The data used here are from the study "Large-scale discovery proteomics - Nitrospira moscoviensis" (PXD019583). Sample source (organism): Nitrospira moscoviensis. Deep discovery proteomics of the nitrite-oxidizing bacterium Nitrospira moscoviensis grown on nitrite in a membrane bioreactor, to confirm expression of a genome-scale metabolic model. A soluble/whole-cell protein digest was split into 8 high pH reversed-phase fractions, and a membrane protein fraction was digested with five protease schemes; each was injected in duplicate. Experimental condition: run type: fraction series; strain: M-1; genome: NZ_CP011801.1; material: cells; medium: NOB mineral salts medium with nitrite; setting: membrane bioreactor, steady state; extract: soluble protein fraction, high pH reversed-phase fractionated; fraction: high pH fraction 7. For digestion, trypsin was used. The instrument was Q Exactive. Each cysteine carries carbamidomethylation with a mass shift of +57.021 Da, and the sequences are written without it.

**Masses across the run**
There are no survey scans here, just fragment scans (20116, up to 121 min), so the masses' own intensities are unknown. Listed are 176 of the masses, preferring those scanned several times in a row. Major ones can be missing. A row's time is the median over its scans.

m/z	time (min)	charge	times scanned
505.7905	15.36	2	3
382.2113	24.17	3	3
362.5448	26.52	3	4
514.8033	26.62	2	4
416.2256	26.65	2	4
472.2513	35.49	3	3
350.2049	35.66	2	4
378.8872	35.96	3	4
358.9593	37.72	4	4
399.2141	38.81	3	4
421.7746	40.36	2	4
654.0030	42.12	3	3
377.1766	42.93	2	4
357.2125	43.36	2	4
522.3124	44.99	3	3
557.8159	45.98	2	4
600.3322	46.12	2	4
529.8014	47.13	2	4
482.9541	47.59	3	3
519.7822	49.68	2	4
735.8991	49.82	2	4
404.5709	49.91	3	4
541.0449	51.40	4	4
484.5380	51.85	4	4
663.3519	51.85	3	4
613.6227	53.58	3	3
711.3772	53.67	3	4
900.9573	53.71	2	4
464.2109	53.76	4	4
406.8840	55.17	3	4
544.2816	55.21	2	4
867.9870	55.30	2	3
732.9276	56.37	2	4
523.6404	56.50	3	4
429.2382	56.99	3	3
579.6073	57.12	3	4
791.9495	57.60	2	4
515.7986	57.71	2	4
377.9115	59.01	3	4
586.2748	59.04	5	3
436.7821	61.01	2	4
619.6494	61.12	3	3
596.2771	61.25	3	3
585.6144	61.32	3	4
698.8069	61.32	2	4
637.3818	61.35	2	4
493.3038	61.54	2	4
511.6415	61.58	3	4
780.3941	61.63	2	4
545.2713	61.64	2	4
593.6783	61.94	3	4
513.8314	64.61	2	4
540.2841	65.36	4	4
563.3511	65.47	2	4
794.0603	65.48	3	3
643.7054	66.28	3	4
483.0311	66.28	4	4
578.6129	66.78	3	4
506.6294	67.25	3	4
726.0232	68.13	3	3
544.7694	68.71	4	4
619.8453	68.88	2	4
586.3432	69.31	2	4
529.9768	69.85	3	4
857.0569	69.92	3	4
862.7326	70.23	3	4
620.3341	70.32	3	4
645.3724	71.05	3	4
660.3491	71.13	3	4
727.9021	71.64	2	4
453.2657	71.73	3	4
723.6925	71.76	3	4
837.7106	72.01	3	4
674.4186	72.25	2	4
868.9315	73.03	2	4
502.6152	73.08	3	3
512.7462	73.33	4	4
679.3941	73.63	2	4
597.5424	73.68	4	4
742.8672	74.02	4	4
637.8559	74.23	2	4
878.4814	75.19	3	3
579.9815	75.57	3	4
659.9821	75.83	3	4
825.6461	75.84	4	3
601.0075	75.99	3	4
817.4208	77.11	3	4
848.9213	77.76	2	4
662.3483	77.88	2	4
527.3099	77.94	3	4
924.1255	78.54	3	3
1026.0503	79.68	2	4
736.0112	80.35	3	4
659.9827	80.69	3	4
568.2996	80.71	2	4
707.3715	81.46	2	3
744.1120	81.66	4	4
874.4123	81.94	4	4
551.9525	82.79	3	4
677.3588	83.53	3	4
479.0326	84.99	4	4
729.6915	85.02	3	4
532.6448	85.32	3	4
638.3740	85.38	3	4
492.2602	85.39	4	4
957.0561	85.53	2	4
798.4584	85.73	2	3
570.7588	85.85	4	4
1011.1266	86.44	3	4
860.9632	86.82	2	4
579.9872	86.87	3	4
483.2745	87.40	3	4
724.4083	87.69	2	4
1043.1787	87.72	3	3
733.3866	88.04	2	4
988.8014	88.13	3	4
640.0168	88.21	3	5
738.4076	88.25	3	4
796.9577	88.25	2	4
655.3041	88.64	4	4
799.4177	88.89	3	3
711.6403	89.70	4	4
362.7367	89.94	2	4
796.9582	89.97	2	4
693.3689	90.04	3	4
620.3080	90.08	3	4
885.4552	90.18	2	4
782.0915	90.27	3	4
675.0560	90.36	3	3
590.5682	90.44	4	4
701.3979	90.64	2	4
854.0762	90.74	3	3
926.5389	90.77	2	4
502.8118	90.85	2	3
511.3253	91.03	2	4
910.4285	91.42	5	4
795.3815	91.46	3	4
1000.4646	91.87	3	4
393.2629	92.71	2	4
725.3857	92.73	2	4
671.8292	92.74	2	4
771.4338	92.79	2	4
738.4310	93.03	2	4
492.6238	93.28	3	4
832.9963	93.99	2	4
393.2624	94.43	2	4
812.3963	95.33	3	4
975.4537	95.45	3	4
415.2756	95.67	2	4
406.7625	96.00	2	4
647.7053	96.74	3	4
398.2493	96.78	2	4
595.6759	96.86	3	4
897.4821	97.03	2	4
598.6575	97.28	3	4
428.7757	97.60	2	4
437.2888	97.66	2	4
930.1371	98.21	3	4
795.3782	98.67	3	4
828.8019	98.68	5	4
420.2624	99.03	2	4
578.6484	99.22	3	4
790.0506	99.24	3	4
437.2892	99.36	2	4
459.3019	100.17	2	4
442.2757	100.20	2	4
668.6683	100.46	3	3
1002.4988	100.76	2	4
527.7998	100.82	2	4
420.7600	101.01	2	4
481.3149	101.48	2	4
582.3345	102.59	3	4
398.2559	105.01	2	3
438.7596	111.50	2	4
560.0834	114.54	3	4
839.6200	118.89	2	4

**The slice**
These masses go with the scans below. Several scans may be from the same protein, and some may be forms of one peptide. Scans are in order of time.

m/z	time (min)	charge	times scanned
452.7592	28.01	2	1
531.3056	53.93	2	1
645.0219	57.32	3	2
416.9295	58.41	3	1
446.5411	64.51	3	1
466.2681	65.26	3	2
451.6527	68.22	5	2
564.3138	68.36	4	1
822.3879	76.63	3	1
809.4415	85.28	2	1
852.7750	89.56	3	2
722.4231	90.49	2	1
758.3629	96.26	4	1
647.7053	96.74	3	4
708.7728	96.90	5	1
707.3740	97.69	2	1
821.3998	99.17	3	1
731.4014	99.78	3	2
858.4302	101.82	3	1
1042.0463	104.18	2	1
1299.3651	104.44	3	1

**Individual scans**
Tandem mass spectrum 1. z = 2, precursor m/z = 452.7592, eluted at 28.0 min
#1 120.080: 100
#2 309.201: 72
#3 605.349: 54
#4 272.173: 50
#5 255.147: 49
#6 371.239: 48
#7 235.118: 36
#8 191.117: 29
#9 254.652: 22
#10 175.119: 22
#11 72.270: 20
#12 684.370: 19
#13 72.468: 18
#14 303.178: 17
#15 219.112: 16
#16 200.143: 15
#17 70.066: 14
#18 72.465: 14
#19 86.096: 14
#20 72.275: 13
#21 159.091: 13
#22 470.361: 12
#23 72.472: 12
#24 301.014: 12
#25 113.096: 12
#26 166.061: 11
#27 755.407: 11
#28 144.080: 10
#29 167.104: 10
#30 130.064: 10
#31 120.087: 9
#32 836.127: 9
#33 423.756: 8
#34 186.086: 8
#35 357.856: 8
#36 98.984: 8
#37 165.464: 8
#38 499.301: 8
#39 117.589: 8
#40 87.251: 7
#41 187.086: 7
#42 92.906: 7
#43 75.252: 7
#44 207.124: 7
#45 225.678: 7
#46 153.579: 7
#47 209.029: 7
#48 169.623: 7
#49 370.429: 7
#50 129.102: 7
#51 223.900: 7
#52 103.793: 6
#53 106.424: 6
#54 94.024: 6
Ranking:
1. WLPHPVR [0.95]
Protein: Cobalamin biosynthesis protein CobD (cobD, A0A0K2GBL2)
Fragment ions: 70.07: immonium P, 86.10: immonium L/I, 159.09: immonium W, 175.12: y1, 254.65: y4²⁺, 272.17: a2, 303.18: y5²⁺, 371.24: y3, 605.35: y5

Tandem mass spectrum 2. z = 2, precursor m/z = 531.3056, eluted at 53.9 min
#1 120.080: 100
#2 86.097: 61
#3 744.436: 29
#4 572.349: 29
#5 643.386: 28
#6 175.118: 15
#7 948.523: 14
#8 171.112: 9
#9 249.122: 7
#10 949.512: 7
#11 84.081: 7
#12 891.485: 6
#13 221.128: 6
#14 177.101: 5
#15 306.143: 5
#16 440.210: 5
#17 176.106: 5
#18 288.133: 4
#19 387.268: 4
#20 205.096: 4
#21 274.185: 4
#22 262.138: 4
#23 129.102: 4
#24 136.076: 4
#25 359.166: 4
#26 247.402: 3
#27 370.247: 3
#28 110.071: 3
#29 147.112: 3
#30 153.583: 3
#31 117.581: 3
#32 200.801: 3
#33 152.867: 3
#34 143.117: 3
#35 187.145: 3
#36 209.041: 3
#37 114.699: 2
Ranking:
1. LGFTAGQLVR [0.99]
Protein: Formate dehydrogenase, alpha subunit (fdsA, A0A0K2GHV6)
Fragment ions: 86.10: immonium L/I, 120.08: immonium F, 143.12: a2, 171.11: b2, 175.12: y1, 177.10: int. GF-CO, 205.10: int. GF, 221.13: int. FT-CO, 249.12: int. FT, 274.19: y2, 288.13: int. GFT-H2O, 306.14: int. GFT, 370.25: y3-NH3, 387.27: y3, 572.35: y5, 643.39: y6, 744.44: y7, 948.52: y9

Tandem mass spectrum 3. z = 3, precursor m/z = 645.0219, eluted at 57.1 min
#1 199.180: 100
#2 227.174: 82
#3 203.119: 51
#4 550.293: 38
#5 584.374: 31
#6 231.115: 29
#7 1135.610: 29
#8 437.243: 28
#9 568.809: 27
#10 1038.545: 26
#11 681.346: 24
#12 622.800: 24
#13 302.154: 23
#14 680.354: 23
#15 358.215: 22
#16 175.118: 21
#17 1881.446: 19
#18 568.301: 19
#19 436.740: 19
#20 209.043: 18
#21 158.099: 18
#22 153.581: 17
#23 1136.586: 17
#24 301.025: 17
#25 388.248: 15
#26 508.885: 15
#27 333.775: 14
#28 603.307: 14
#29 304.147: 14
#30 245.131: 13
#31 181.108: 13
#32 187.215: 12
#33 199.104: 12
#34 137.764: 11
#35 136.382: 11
Ranking:
1. LIMVVGANPTESHPVLGAK [0.90]
Protein: Formate dehydrogenase, alpha subunit (fdsA, A0A0K2GHV6)
Fragment ions: 199.18: a2, 203.12: int. MV-CO, 227.17: b2, 231.12: int. MV, 245.13: int. IM, 358.22: b3, 388.25: y4, 568.30: y11²⁺, 584.37: y6, 680.35: y14-H2O²⁺, 1038.55: y10, 1135.61: y11

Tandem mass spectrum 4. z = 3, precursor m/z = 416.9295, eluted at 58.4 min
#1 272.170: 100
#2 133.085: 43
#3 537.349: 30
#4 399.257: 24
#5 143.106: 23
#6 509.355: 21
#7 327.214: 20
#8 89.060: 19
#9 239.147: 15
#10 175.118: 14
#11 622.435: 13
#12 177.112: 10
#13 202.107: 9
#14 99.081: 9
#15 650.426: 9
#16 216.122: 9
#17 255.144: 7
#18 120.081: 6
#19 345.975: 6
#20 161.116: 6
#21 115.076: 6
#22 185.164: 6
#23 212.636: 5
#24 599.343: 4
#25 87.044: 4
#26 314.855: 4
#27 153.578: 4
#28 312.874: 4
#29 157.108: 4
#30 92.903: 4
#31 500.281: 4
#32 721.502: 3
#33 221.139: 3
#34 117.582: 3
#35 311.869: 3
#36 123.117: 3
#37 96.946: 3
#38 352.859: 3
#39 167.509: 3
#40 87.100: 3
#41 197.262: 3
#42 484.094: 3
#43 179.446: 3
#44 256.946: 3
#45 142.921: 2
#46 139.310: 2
Ranking:
1. RGLPLIVIDPR [0.99]
Protein: Formate dehydrogenase, alpha subunit (fdsA, A0A0K2GHV6)
Fragment ions: 157.11: y1-H2O, 175.12: y1, 212.64: b4²⁺, 255.14: y2-NH3, 272.17: y2, 327.21: b3, 500.28: y4, 509.36: a5, 537.35: b5, 599.34: y5, 622.44: a6, 650.43: b6

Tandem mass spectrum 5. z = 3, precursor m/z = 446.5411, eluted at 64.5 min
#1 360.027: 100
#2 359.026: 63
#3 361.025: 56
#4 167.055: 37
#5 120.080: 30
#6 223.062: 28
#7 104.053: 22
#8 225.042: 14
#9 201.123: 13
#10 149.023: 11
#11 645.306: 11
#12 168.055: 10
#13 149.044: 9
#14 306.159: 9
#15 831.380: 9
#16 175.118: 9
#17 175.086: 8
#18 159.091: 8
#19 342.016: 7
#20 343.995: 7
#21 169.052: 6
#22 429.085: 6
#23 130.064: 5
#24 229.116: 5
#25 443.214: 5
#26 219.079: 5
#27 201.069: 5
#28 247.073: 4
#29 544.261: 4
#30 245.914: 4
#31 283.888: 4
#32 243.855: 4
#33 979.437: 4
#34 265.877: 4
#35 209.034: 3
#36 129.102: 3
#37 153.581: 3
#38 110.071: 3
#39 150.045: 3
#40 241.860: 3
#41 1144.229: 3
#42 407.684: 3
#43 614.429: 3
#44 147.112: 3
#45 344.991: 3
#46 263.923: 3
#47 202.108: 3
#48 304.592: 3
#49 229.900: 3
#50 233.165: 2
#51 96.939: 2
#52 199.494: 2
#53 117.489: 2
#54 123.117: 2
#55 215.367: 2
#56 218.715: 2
Ranking:
1. MDIFWTTHMR [0.99]
Protein: Uncharacterized protein (NITMOv2_1728, A0A0K2GB23)
Fragment ions: 104.05: immonium M, 110.07: immonium H, 120.08: immonium F, 153.58: y2²⁺, 159.09: immonium W, 175.12: y1, 219.08: a2, 247.07: b2, 306.16: y2, 407.68: y6-NH3²⁺, 443.21: y3, 544.26: y4, 645.31: y5, 831.38: y6

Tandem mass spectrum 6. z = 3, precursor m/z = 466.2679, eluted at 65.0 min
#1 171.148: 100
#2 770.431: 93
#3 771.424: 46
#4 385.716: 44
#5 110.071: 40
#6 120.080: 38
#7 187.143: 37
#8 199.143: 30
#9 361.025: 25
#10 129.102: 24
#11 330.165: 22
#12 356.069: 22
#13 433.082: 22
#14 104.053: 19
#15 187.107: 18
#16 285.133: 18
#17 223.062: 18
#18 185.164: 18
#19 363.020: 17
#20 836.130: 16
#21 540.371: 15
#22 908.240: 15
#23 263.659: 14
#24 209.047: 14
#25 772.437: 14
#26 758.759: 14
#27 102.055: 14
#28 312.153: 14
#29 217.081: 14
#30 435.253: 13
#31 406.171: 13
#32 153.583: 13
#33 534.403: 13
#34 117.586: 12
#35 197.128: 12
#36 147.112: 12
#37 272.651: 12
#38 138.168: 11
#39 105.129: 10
Ranking:
1. VVLTDVPFHLTR [0.90]
Protein: Putative amino acid permease YdaO (ydaO, A0A0K2GGT7)
Fragment ions: 110.07: immonium H, 120.08: immonium F, 171.15: a2, 197.13: int. VP, 199.14: b2, 217.08: int. TD, 263.66: y4²⁺, 285.13: int. FH, 312.15: int. DVP, 330.17: int. LTD, 385.72: y6²⁺, 435.25: y7²⁺, 770.43: y6

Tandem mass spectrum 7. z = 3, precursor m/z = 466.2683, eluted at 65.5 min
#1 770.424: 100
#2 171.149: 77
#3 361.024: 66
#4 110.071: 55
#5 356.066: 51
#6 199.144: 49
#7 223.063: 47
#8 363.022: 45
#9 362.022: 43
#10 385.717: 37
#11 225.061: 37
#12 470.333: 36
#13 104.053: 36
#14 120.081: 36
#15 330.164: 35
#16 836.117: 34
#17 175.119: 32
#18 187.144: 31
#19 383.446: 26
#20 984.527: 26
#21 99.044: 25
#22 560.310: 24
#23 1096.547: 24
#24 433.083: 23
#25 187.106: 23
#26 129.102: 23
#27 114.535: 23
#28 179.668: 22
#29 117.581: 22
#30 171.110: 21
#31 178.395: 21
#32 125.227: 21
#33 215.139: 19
Same precursor as scan 6 and at about the same time. Shared peaks include that scan's b2, y6 and y6²⁺.
Ranking:
1. VVLTDVPFHLTR [0.90]
Protein: Putative amino acid permease YdaO (ydaO, A0A0K2GGT7)
Fragment ions: 110.07: immonium H, 120.08: immonium F, 171.15: a2, 175.12: y1, 199.14: b2, 330.16: int. LTD, 385.72: y6²⁺, 770.42: y6, 984.53: y8

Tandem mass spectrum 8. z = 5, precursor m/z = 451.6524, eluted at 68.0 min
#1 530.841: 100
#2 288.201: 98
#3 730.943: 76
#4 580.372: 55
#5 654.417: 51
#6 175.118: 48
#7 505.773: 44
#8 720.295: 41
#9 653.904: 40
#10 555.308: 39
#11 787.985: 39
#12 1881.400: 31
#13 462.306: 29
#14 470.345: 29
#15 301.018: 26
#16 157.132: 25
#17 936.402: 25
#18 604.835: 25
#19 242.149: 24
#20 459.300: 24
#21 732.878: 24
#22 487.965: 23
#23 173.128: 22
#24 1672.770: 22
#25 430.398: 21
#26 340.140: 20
Ranking:
1. IEDDAHLGPFVHLRPGVLIR [0.90]
Protein: Bifunctional protein GlmU (glmU, A0A0K2GFU2)
Fragment ions: 175.12: y1, 288.20: y2, 462.31: y8²⁺, 530.84: y9²⁺, 580.37: y10²⁺, 653.90: y11²⁺, 730.94: y13²⁺

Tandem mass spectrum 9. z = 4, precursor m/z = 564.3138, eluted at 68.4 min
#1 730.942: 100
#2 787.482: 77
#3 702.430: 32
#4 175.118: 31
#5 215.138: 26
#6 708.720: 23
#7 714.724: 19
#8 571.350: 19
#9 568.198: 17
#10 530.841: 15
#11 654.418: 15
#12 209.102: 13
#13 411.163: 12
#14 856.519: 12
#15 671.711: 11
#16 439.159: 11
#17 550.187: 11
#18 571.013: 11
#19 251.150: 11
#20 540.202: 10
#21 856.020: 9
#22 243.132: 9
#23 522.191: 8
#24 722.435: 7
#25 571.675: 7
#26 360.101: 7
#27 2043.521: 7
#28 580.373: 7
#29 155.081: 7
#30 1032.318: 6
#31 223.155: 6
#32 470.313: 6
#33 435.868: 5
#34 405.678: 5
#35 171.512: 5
Same neutral mass as scan 8, at another charge and at about the same time. Shared peaks include that scan's y1, y9²⁺, y10²⁺ and y13²⁺.
Ranking:
1. IEDDAHLGPFVHLRPGVLIR [0.90]
Protein: Bifunctional protein GlmU (glmU, A0A0K2GFU2)
Fragment ions: 155.08: int. GP, 175.12: y1, 209.10: int. AH, 215.14: a2, 223.16: int. HL-CO, 243.13: b2, 251.15: int. HL, 360.10: int. EDD, 530.84: y9²⁺, 571.01: y15³⁺, 571.35: y15³⁺ isotope, 580.37: y10²⁺, 654.42: y6, 702.43: y12²⁺, 722.44: y13-NH3²⁺, 730.94: y13²⁺, 787.48: y14²⁺, 856.02: y15²⁺, 856.52: y15²⁺ isotope

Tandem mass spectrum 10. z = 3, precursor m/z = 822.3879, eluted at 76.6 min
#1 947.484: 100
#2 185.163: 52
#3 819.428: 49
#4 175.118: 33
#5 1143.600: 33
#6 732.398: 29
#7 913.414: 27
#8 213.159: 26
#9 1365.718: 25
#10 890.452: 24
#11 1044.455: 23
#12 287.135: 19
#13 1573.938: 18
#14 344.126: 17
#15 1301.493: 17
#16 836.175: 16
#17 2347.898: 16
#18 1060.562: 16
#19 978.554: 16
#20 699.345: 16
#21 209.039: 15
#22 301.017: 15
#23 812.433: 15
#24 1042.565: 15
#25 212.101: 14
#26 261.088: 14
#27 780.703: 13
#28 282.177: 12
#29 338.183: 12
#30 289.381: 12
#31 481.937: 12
Ranking:
1. VCHSATVTGMMETLGASAATNSIR [0.90]
Protein: Formate dehydrogenase, alpha subunit (fdsA, A0A0K2GHV6)
Fragment ions: 175.12: y1, 261.09: int. ME, 287.14: int. ATN, 732.40: y7, 819.43: y8, 913.41: b9, 947.48: y10, 1042.57: y11-H2O, 1044.46: b10, 1060.56: y11, 1143.60: y12-H2O

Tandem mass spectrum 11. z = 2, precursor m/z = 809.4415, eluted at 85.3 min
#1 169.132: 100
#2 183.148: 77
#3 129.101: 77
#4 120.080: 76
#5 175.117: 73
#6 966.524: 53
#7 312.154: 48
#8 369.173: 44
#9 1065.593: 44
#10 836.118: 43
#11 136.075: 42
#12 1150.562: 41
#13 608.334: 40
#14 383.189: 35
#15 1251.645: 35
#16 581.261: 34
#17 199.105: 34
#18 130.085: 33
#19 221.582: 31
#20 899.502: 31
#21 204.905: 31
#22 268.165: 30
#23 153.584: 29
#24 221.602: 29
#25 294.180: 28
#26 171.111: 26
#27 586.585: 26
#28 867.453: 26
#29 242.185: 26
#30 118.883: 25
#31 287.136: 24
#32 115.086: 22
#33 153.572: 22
Ranking:
1. LGPVDAVVSTAGSAVFK [0.99]
Protein: Aklaviketone reductase (NITMOv2_2254, A0A0K2GCI7)
Fragment ions: 120.08: immonium F, 129.10: y1-H2O, 130.09: y1-NH3, 171.11: b2, 268.17: b3, 287.14: int. AGSA, 294.18: y2, 312.15: int. PVD, 369.17: int. GPVD, 383.19: int. PVDA, 608.33: y6, 867.45: y9, 966.52: y10, 1065.59: y11, 1251.65: y13

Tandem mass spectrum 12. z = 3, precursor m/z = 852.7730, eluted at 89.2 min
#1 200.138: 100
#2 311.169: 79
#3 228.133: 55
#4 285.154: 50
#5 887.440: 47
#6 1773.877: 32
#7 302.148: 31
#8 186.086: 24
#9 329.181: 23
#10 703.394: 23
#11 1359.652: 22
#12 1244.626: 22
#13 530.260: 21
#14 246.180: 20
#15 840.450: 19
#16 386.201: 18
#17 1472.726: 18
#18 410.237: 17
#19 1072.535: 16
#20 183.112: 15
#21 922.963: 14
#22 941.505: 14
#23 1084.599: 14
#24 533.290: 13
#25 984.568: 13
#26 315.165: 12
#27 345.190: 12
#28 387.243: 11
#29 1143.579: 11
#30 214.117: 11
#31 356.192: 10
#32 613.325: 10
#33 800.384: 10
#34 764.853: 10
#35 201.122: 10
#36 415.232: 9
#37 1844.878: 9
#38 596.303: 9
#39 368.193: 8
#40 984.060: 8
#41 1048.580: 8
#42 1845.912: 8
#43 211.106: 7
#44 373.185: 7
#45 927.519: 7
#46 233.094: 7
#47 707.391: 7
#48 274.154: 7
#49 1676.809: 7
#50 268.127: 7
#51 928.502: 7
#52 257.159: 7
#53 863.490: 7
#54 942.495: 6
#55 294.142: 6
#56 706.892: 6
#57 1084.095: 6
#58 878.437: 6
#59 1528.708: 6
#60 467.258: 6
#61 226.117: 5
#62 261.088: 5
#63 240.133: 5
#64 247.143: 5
Ranking:
1. NITVNAVAPGFIDTAMTHGLSAEVK [0.99]
Protein: 3-oxoacyl-[acyl-carrier-protein] reductase (fabG, A0A0K2G836)
Fragment ions: 183.11: int. TV-H2O, 186.09: int. NA, 200.14: a2, 201.12: int. TV, 211.11: b2-NH3, 214.12: int. VN, 226.12: int. APG, 228.13: b2, 233.09: int. MT, 246.18: y2, 285.15: int. VNA, 302.15: int. PGF, 311.17: b3-H2O, 315.17: int. TVN, 329.18: b3, 356.19: int. NAVA, 373.19: int. APGF, 386.20: int. TVNA, 410.24: b4-H2O, 415.23: int. PGFI, 530.26: int. PGFID, 533.29: y5, 596.30: b6-NH3, 613.33: b6, 703.39: y7, 840.45: y8, 878.44: y17-H2O²⁺, 887.44: y17²⁺, 922.96: y18²⁺, 941.51: y9, 1072.54: y10, 1143.58: y11, 1244.63: y12, 1359.65: y13, 1472.73: y14, 1676.81: y16, 1773.88: y17

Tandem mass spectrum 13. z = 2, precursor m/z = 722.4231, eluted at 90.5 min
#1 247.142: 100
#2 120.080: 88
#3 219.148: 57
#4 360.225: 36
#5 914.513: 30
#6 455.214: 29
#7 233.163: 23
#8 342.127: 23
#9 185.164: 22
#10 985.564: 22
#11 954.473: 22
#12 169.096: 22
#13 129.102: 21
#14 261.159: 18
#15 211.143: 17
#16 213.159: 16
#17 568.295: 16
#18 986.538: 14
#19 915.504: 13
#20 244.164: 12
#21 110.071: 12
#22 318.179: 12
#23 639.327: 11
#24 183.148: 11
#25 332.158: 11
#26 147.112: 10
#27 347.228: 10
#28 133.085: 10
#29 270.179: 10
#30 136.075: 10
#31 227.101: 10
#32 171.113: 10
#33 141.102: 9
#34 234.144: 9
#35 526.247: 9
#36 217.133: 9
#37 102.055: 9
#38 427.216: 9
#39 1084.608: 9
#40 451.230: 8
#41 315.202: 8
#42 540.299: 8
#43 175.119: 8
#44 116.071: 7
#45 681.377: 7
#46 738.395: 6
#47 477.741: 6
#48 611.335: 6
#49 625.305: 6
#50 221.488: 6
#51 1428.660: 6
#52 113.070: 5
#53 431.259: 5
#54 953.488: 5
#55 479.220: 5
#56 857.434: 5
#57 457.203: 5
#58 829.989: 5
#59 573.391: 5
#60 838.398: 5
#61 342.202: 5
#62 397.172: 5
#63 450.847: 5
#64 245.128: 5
Ranking:
1. VFLVAPEDLILSK [0.99]
Protein: Nucleotidyltransferase family protein (NITMOv2_3330, A0A0K2GFJ0)
Fragment ions: 102.06: immonium E, 120.08: immonium F, 129.10: y1-H2O, 147.11: y1, 219.15: a2, 234.14: y2, 247.14: b2, 342.13: int. PED, 342.20: int. DLI, 347.23: y3, 360.23: b3, 431.26: int. FLVA, 455.21: int. PEDL, 568.30: int. PEDLI, 573.39: y5, 681.38: int. PEDLIL, 914.51: y8, 985.56: y9, 1084.61: y10

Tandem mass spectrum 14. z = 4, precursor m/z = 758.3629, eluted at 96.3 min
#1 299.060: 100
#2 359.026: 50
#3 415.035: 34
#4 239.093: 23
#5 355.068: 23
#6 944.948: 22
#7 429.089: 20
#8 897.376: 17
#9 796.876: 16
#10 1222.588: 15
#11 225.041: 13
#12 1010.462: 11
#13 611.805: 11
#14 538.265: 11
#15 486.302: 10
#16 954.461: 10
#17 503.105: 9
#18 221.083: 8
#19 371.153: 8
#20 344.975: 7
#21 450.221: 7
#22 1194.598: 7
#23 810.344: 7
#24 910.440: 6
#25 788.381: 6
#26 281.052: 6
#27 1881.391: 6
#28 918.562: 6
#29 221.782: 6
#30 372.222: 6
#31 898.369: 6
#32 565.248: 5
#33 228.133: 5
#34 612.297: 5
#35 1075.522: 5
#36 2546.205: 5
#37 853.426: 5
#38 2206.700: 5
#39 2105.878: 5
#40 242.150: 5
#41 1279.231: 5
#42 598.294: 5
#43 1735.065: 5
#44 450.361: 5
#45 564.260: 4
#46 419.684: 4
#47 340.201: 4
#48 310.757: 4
Ranking:
1. RGELFTSFHFPGTDLNSLLSSSADESSK isolated at M+1 [0.85]
Protein: Formate dehydrogenase, alpha subunit (fdsA, A0A0K2GHV6)
Fragment ions: 371.15: int. PGTD, 450.22: y4, 538.27: b9²⁺, 565.25: y5, 611.81: b10²⁺, 796.88: b14²⁺, 810.34: y8, 853.43: b15²⁺, 897.38: y9, 910.44: b16²⁺, 944.95: b17-H2O²⁺, 1010.46: y10, 1075.52: b9, 1194.60: a10, 1222.59: b10

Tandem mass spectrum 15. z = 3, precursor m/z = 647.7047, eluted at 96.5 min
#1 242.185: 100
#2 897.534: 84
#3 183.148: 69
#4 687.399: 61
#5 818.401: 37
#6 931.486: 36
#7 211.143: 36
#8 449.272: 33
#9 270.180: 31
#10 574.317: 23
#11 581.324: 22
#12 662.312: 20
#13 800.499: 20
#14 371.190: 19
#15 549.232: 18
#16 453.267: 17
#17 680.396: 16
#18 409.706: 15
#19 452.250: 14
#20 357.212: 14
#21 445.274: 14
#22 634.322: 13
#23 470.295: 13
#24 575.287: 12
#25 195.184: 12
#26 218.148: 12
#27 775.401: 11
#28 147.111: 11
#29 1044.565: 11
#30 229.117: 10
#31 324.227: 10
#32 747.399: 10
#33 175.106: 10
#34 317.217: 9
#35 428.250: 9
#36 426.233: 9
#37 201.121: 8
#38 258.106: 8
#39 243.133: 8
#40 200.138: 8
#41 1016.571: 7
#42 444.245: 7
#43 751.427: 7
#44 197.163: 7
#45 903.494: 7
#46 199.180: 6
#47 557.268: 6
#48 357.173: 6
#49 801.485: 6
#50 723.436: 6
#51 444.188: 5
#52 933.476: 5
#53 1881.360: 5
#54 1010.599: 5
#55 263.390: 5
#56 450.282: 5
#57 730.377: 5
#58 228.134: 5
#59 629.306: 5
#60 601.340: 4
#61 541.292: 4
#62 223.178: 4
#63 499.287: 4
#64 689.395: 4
Ranking: unassigned

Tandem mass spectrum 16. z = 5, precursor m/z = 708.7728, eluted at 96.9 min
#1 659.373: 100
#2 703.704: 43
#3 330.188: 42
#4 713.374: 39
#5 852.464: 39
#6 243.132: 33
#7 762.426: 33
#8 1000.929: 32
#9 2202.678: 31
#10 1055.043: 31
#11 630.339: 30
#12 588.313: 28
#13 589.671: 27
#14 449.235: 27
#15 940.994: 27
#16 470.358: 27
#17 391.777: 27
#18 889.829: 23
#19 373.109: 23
Ranking:
1. DLKDGIAASGFLELPMQVDHSITLSQLPLHHR isolated at M+1 [0.60]
Protein: PIN domain-containing protein (NITMOv2_2772, A0A0K2GE00), if the peptide is right
Fragment ions: 243.13: int. LE, 330.19: y5²⁺, 449.24: y3, 659.37: y5, 703.70: y18³⁺, 713.37: b7, 940.99: y16²⁺, 1055.04: y18²⁺

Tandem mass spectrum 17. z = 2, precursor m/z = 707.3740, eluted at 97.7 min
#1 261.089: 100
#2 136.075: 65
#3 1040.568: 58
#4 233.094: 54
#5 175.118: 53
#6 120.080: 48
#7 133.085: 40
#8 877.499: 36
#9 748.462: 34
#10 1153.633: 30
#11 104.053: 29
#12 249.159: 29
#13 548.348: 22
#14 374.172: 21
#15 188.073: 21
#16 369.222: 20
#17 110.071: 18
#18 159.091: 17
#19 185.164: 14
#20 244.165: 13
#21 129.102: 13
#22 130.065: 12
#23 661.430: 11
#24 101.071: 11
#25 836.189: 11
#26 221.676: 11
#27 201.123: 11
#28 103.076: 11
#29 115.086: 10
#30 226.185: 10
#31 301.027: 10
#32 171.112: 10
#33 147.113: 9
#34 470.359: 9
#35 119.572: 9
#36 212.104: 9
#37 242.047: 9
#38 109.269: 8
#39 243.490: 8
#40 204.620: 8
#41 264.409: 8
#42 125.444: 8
Ranking:
1. MELYESLFIIR [0.99]
Protein: Small ribosomal subunit protein bS6 (rpsF, A0A0K2G8Z5)
Fragment ions: 104.05: immonium M, 120.08: immonium F, 136.08: immonium Y, 175.12: y1, 201.12: int. SL, 233.09: a2, 261.09: b2, 374.17: b3, 548.35: y4, 661.43: y5, 748.46: y6, 877.50: y7, 1040.57: y8, 1153.63: y9

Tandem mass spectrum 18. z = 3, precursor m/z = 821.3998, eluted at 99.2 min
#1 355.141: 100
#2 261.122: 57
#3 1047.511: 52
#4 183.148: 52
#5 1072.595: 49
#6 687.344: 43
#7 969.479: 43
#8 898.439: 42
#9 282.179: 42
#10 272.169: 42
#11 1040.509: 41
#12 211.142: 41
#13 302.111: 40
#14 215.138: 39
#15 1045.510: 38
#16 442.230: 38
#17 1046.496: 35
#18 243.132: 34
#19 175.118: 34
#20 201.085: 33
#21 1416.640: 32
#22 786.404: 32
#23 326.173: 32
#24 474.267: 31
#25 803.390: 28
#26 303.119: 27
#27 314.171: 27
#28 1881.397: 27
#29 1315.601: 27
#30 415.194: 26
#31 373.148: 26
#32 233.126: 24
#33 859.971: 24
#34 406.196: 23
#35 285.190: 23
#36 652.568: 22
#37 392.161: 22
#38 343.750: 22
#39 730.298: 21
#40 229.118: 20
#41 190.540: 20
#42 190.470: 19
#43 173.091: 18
Ranking:
1. LEAAGIPYMVTGSMAANFYTTPR isolated at M+1 [0.99]
Protein: Nucleotidyltransferase family protein (NITMOv2_3330, A0A0K2GFJ0)
Fragment ions: 175.12: y1, 215.14: a2, 243.13: b2, 272.17: y2, 314.17: b3, 392.16: int. PYM, 442.23: b5, 474.27: y4, 898.44: y7, 969.48: y8, 1040.51: y9, 1315.60: y12, 1416.64: y13

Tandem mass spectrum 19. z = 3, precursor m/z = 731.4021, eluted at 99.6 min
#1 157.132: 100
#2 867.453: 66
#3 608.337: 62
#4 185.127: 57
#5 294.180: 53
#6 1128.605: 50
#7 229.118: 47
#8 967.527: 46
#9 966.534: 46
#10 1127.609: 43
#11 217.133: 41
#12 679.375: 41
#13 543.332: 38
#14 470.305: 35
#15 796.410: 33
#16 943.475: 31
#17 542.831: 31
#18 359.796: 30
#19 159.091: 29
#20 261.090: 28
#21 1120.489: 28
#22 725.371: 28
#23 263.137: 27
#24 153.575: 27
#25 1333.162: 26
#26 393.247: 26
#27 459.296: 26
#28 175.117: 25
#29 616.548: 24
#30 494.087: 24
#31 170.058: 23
Against scan 11, this peptide measures about 574.32 Da heavier. Shared peaks include that scan's y2, y6 and y9.
Ranking:
1. ALFDKLGPVDAVVSTAGSAVFK [0.90]
Protein: Aklaviketone reductase (NITMOv2_2254, A0A0K2GCI7)
Fragment ions: 157.13: a2, 185.13: b2, 294.18: y2, 393.25: y3, 608.34: y6, 679.38: y7, 867.45: y9, 1127.61: b11, 1128.61: b11 isotope

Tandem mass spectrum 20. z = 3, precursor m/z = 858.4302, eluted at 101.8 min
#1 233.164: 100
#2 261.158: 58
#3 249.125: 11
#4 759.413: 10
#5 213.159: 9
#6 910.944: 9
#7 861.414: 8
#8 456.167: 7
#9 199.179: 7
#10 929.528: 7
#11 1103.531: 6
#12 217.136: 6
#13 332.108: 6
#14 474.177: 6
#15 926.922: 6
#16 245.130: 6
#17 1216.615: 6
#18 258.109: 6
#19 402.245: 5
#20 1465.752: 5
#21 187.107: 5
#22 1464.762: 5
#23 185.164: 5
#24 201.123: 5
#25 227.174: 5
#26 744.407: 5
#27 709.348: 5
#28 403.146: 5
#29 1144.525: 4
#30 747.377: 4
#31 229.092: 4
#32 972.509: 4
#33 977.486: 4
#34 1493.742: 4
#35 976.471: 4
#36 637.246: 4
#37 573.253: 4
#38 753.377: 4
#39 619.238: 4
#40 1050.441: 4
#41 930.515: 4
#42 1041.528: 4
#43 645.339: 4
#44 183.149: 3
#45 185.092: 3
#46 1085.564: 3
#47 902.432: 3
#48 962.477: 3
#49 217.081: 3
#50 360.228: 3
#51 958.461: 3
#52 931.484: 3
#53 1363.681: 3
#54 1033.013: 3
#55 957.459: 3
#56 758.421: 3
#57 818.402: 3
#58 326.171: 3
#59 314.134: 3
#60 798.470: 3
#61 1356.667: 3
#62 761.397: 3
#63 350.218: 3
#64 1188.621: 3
Ranking:
1. FLVSEDAAYITGHVLHVNGGMLMV [0.90]
Protein: 3-oxoacyl-[acyl-carrier-protein] reductase (fabG, A0A0K2G836)
Fragment ions: 185.16: int. LV-CO, 187.11: int. VS, 213.16: int. LV, 217.08: int. SE, 217.14: int. ML-CO, 229.09: int. NGG, 233.16: a2, 245.13: int. ML, 249.13: y2, 258.11: int. DAA, 261.16: b2, 332.11: int. SED, 350.22: int. HVL, 360.23: b3, 403.15: int. SEDA, 957.46: y9, 958.46: y9 isotope, 1363.68: y13

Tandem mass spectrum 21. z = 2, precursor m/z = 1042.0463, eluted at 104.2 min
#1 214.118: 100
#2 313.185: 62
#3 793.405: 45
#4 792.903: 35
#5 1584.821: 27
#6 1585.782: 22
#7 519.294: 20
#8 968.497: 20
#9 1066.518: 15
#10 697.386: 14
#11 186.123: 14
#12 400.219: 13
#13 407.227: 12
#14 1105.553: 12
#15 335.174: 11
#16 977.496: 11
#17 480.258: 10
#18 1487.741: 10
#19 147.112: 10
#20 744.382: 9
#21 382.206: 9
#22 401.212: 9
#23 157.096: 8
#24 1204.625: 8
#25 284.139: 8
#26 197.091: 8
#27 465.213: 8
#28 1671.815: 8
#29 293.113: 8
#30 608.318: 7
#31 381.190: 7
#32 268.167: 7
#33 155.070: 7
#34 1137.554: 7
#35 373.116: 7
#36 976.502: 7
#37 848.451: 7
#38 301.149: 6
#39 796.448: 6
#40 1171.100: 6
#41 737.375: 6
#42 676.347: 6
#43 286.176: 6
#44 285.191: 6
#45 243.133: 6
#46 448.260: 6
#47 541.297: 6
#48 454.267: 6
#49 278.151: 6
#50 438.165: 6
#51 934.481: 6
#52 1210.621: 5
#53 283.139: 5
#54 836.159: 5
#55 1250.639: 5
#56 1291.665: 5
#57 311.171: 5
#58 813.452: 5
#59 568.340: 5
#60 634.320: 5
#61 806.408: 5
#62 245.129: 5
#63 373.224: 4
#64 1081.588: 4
Ranking:
1. VNVVSPPWVQETLDALGMK [0.99]
Protein: Aklaviketone reductase (NITMOv2_2254, A0A0K2GCI7)
Fragment ions: 147.11: y1, 186.12: a2, 197.09: b2-NH3, 214.12: b2, 268.17: int. VVS-H2O, 278.15: y2, 284.14: int. PW, 285.19: a3, 286.18: int. VVS, 313.19: b3, 335.17: y3, 381.19: int. PPW, 400.22: int. NVVS, 448.26: y4, 480.26: int. PPWV, 519.29: y5, 608.32: int. PPWVQ, 634.32: y6, 744.38: y13²⁺, 792.90: y14²⁺, 793.41: y14²⁺ isotope, 848.45: y8, 977.50: y9, 1105.55: y10, 1204.63: y11, 1487.74: y13, 1584.82: y14, 1671.82: y15

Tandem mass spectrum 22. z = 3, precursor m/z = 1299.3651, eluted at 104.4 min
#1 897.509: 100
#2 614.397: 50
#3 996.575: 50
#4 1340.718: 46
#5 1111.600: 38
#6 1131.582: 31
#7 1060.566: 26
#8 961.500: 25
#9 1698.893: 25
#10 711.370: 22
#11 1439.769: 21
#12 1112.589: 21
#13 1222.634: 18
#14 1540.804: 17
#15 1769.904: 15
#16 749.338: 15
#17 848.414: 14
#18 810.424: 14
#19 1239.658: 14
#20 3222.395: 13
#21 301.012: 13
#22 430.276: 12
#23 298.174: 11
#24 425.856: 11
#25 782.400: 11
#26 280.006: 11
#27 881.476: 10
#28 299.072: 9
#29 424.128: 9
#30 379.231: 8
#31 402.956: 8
Ranking:
1. VFLGSDTQLVAPVTVGEGAVIAAGTTVTQDVPADALAIAR isolated at M+2 [0.90]
Protein: Bifunctional protein GlmU (glmU, A0A0K2GFU2)
Fragment ions: 298.17: int. PVT, 430.28: y4, 614.40: y6, 848.41: b8, 897.51: y9, 961.50: b9, 996.58: y10, 1060.57: b10, 1111.60: y11, 1131.58: b11, 1222.63: y12-NH3, 1239.66: y12, 1340.72: y13, 1439.77: y14, 1540.80: y15, 1698.89: y17, 1769.90: y18

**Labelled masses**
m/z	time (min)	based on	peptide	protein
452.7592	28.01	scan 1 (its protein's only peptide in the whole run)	WLPHPVR	cobD (rests on one peptide)
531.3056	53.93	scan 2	LGFTAGQLVR	fdsA
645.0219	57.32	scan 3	LIMVVGANPTESHPVLGAK	fdsA
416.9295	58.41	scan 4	RGLPLIVIDPR	fdsA
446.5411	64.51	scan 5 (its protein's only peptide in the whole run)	MDIFWTTHMR	Uncharacterized protein (A0A0K2GB23) (rests on one peptide)
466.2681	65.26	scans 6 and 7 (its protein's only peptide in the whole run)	VVLTDVPFHLTR	ydaO (rests on one peptide)
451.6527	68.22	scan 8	IEDDAHLGPFVHLRPGVLIR	glmU
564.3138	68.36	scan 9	IEDDAHLGPFVHLRPGVLIR	glmU
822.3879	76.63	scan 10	VCHSATVTGMMETLGASAATNSIR	fdsA
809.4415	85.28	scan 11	LGPVDAVVSTAGSAVFK	Aklaviketone reductase (A0A0K2GCI7)
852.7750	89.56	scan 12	NITVNAVAPGFIDTAMTHGLSAEVK	fabG
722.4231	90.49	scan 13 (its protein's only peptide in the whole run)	VFLVAPEDLILSK	Nucleotidyltransferase family protein (A0A0K2GFJ0) (rests on one peptide)
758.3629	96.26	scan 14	RGELFTSFHFPGTDLNSLLSSSADESSK isolated at M+1	fdsA
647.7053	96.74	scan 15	unknown	-
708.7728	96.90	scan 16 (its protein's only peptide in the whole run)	DLKDGIAASGFLELPMQVDHSITLSQLPLHHR isolated at M+1 (uncertain)	PIN domain-containing protein (A0A0K2GE00), if the peptide is right (rests on one peptide)
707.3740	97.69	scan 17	MELYESLFIIR	rpsF
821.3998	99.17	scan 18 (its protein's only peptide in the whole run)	LEAAGIPYMVTGSMAANFYTTPR isolated at M+1	Nucleotidyltransferase family protein (A0A0K2GFJ0) (rests on one peptide)
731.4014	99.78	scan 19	ALFDKLGPVDAVVSTAGSAVFK	Aklaviketone reductase (A0A0K2GCI7)
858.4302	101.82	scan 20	FLVSEDAAYITGHVLHVNGGMLMV	fabG
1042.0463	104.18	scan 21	VNVVSPPWVQETLDALGMK	Aklaviketone reductase (A0A0K2GCI7)
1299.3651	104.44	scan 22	VFLGSDTQLVAPVTVGEGAVIAAGTTVTQDVPADALAIAR isolated at M+2	glmU

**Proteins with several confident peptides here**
- Scans 2, 3, 4, 10 and 14: 5 peptides of Formate dehydrogenase, alpha subunit (fdsA, A0A0K2GHV6). These scans cover residues 350-373, 380-398, 405-415, 822-831 and 851-878 of its 916 residues.
- Scans 8, 9 and 22: 2 peptides of Bifunctional protein GlmU (glmU, A0A0K2GFU2). These scans cover residues 347-366 and 428-467 of its 521 residues.
- Scans 11, 19 and 21: 3 peptides of Aklaviketone reductase (NITMOv2_2254, A0A0K2GCI7). These scans cover residues 48-69 and 149-167 of its 200 residues.
- Scans 12 and 20: 2 peptides of 3-oxoacyl-[acyl-carrier-protein] reductase (fabG, A0A0K2G836). These scans cover residues 176-200 and 224-247 of its 247 residues.
- Scans 13 and 18: 2 peptides of Nucleotidyltransferase family protein (NITMOv2_3330, A0A0K2GFJ0). These scans cover residues 15-37 and 120-132 of its 181 residues.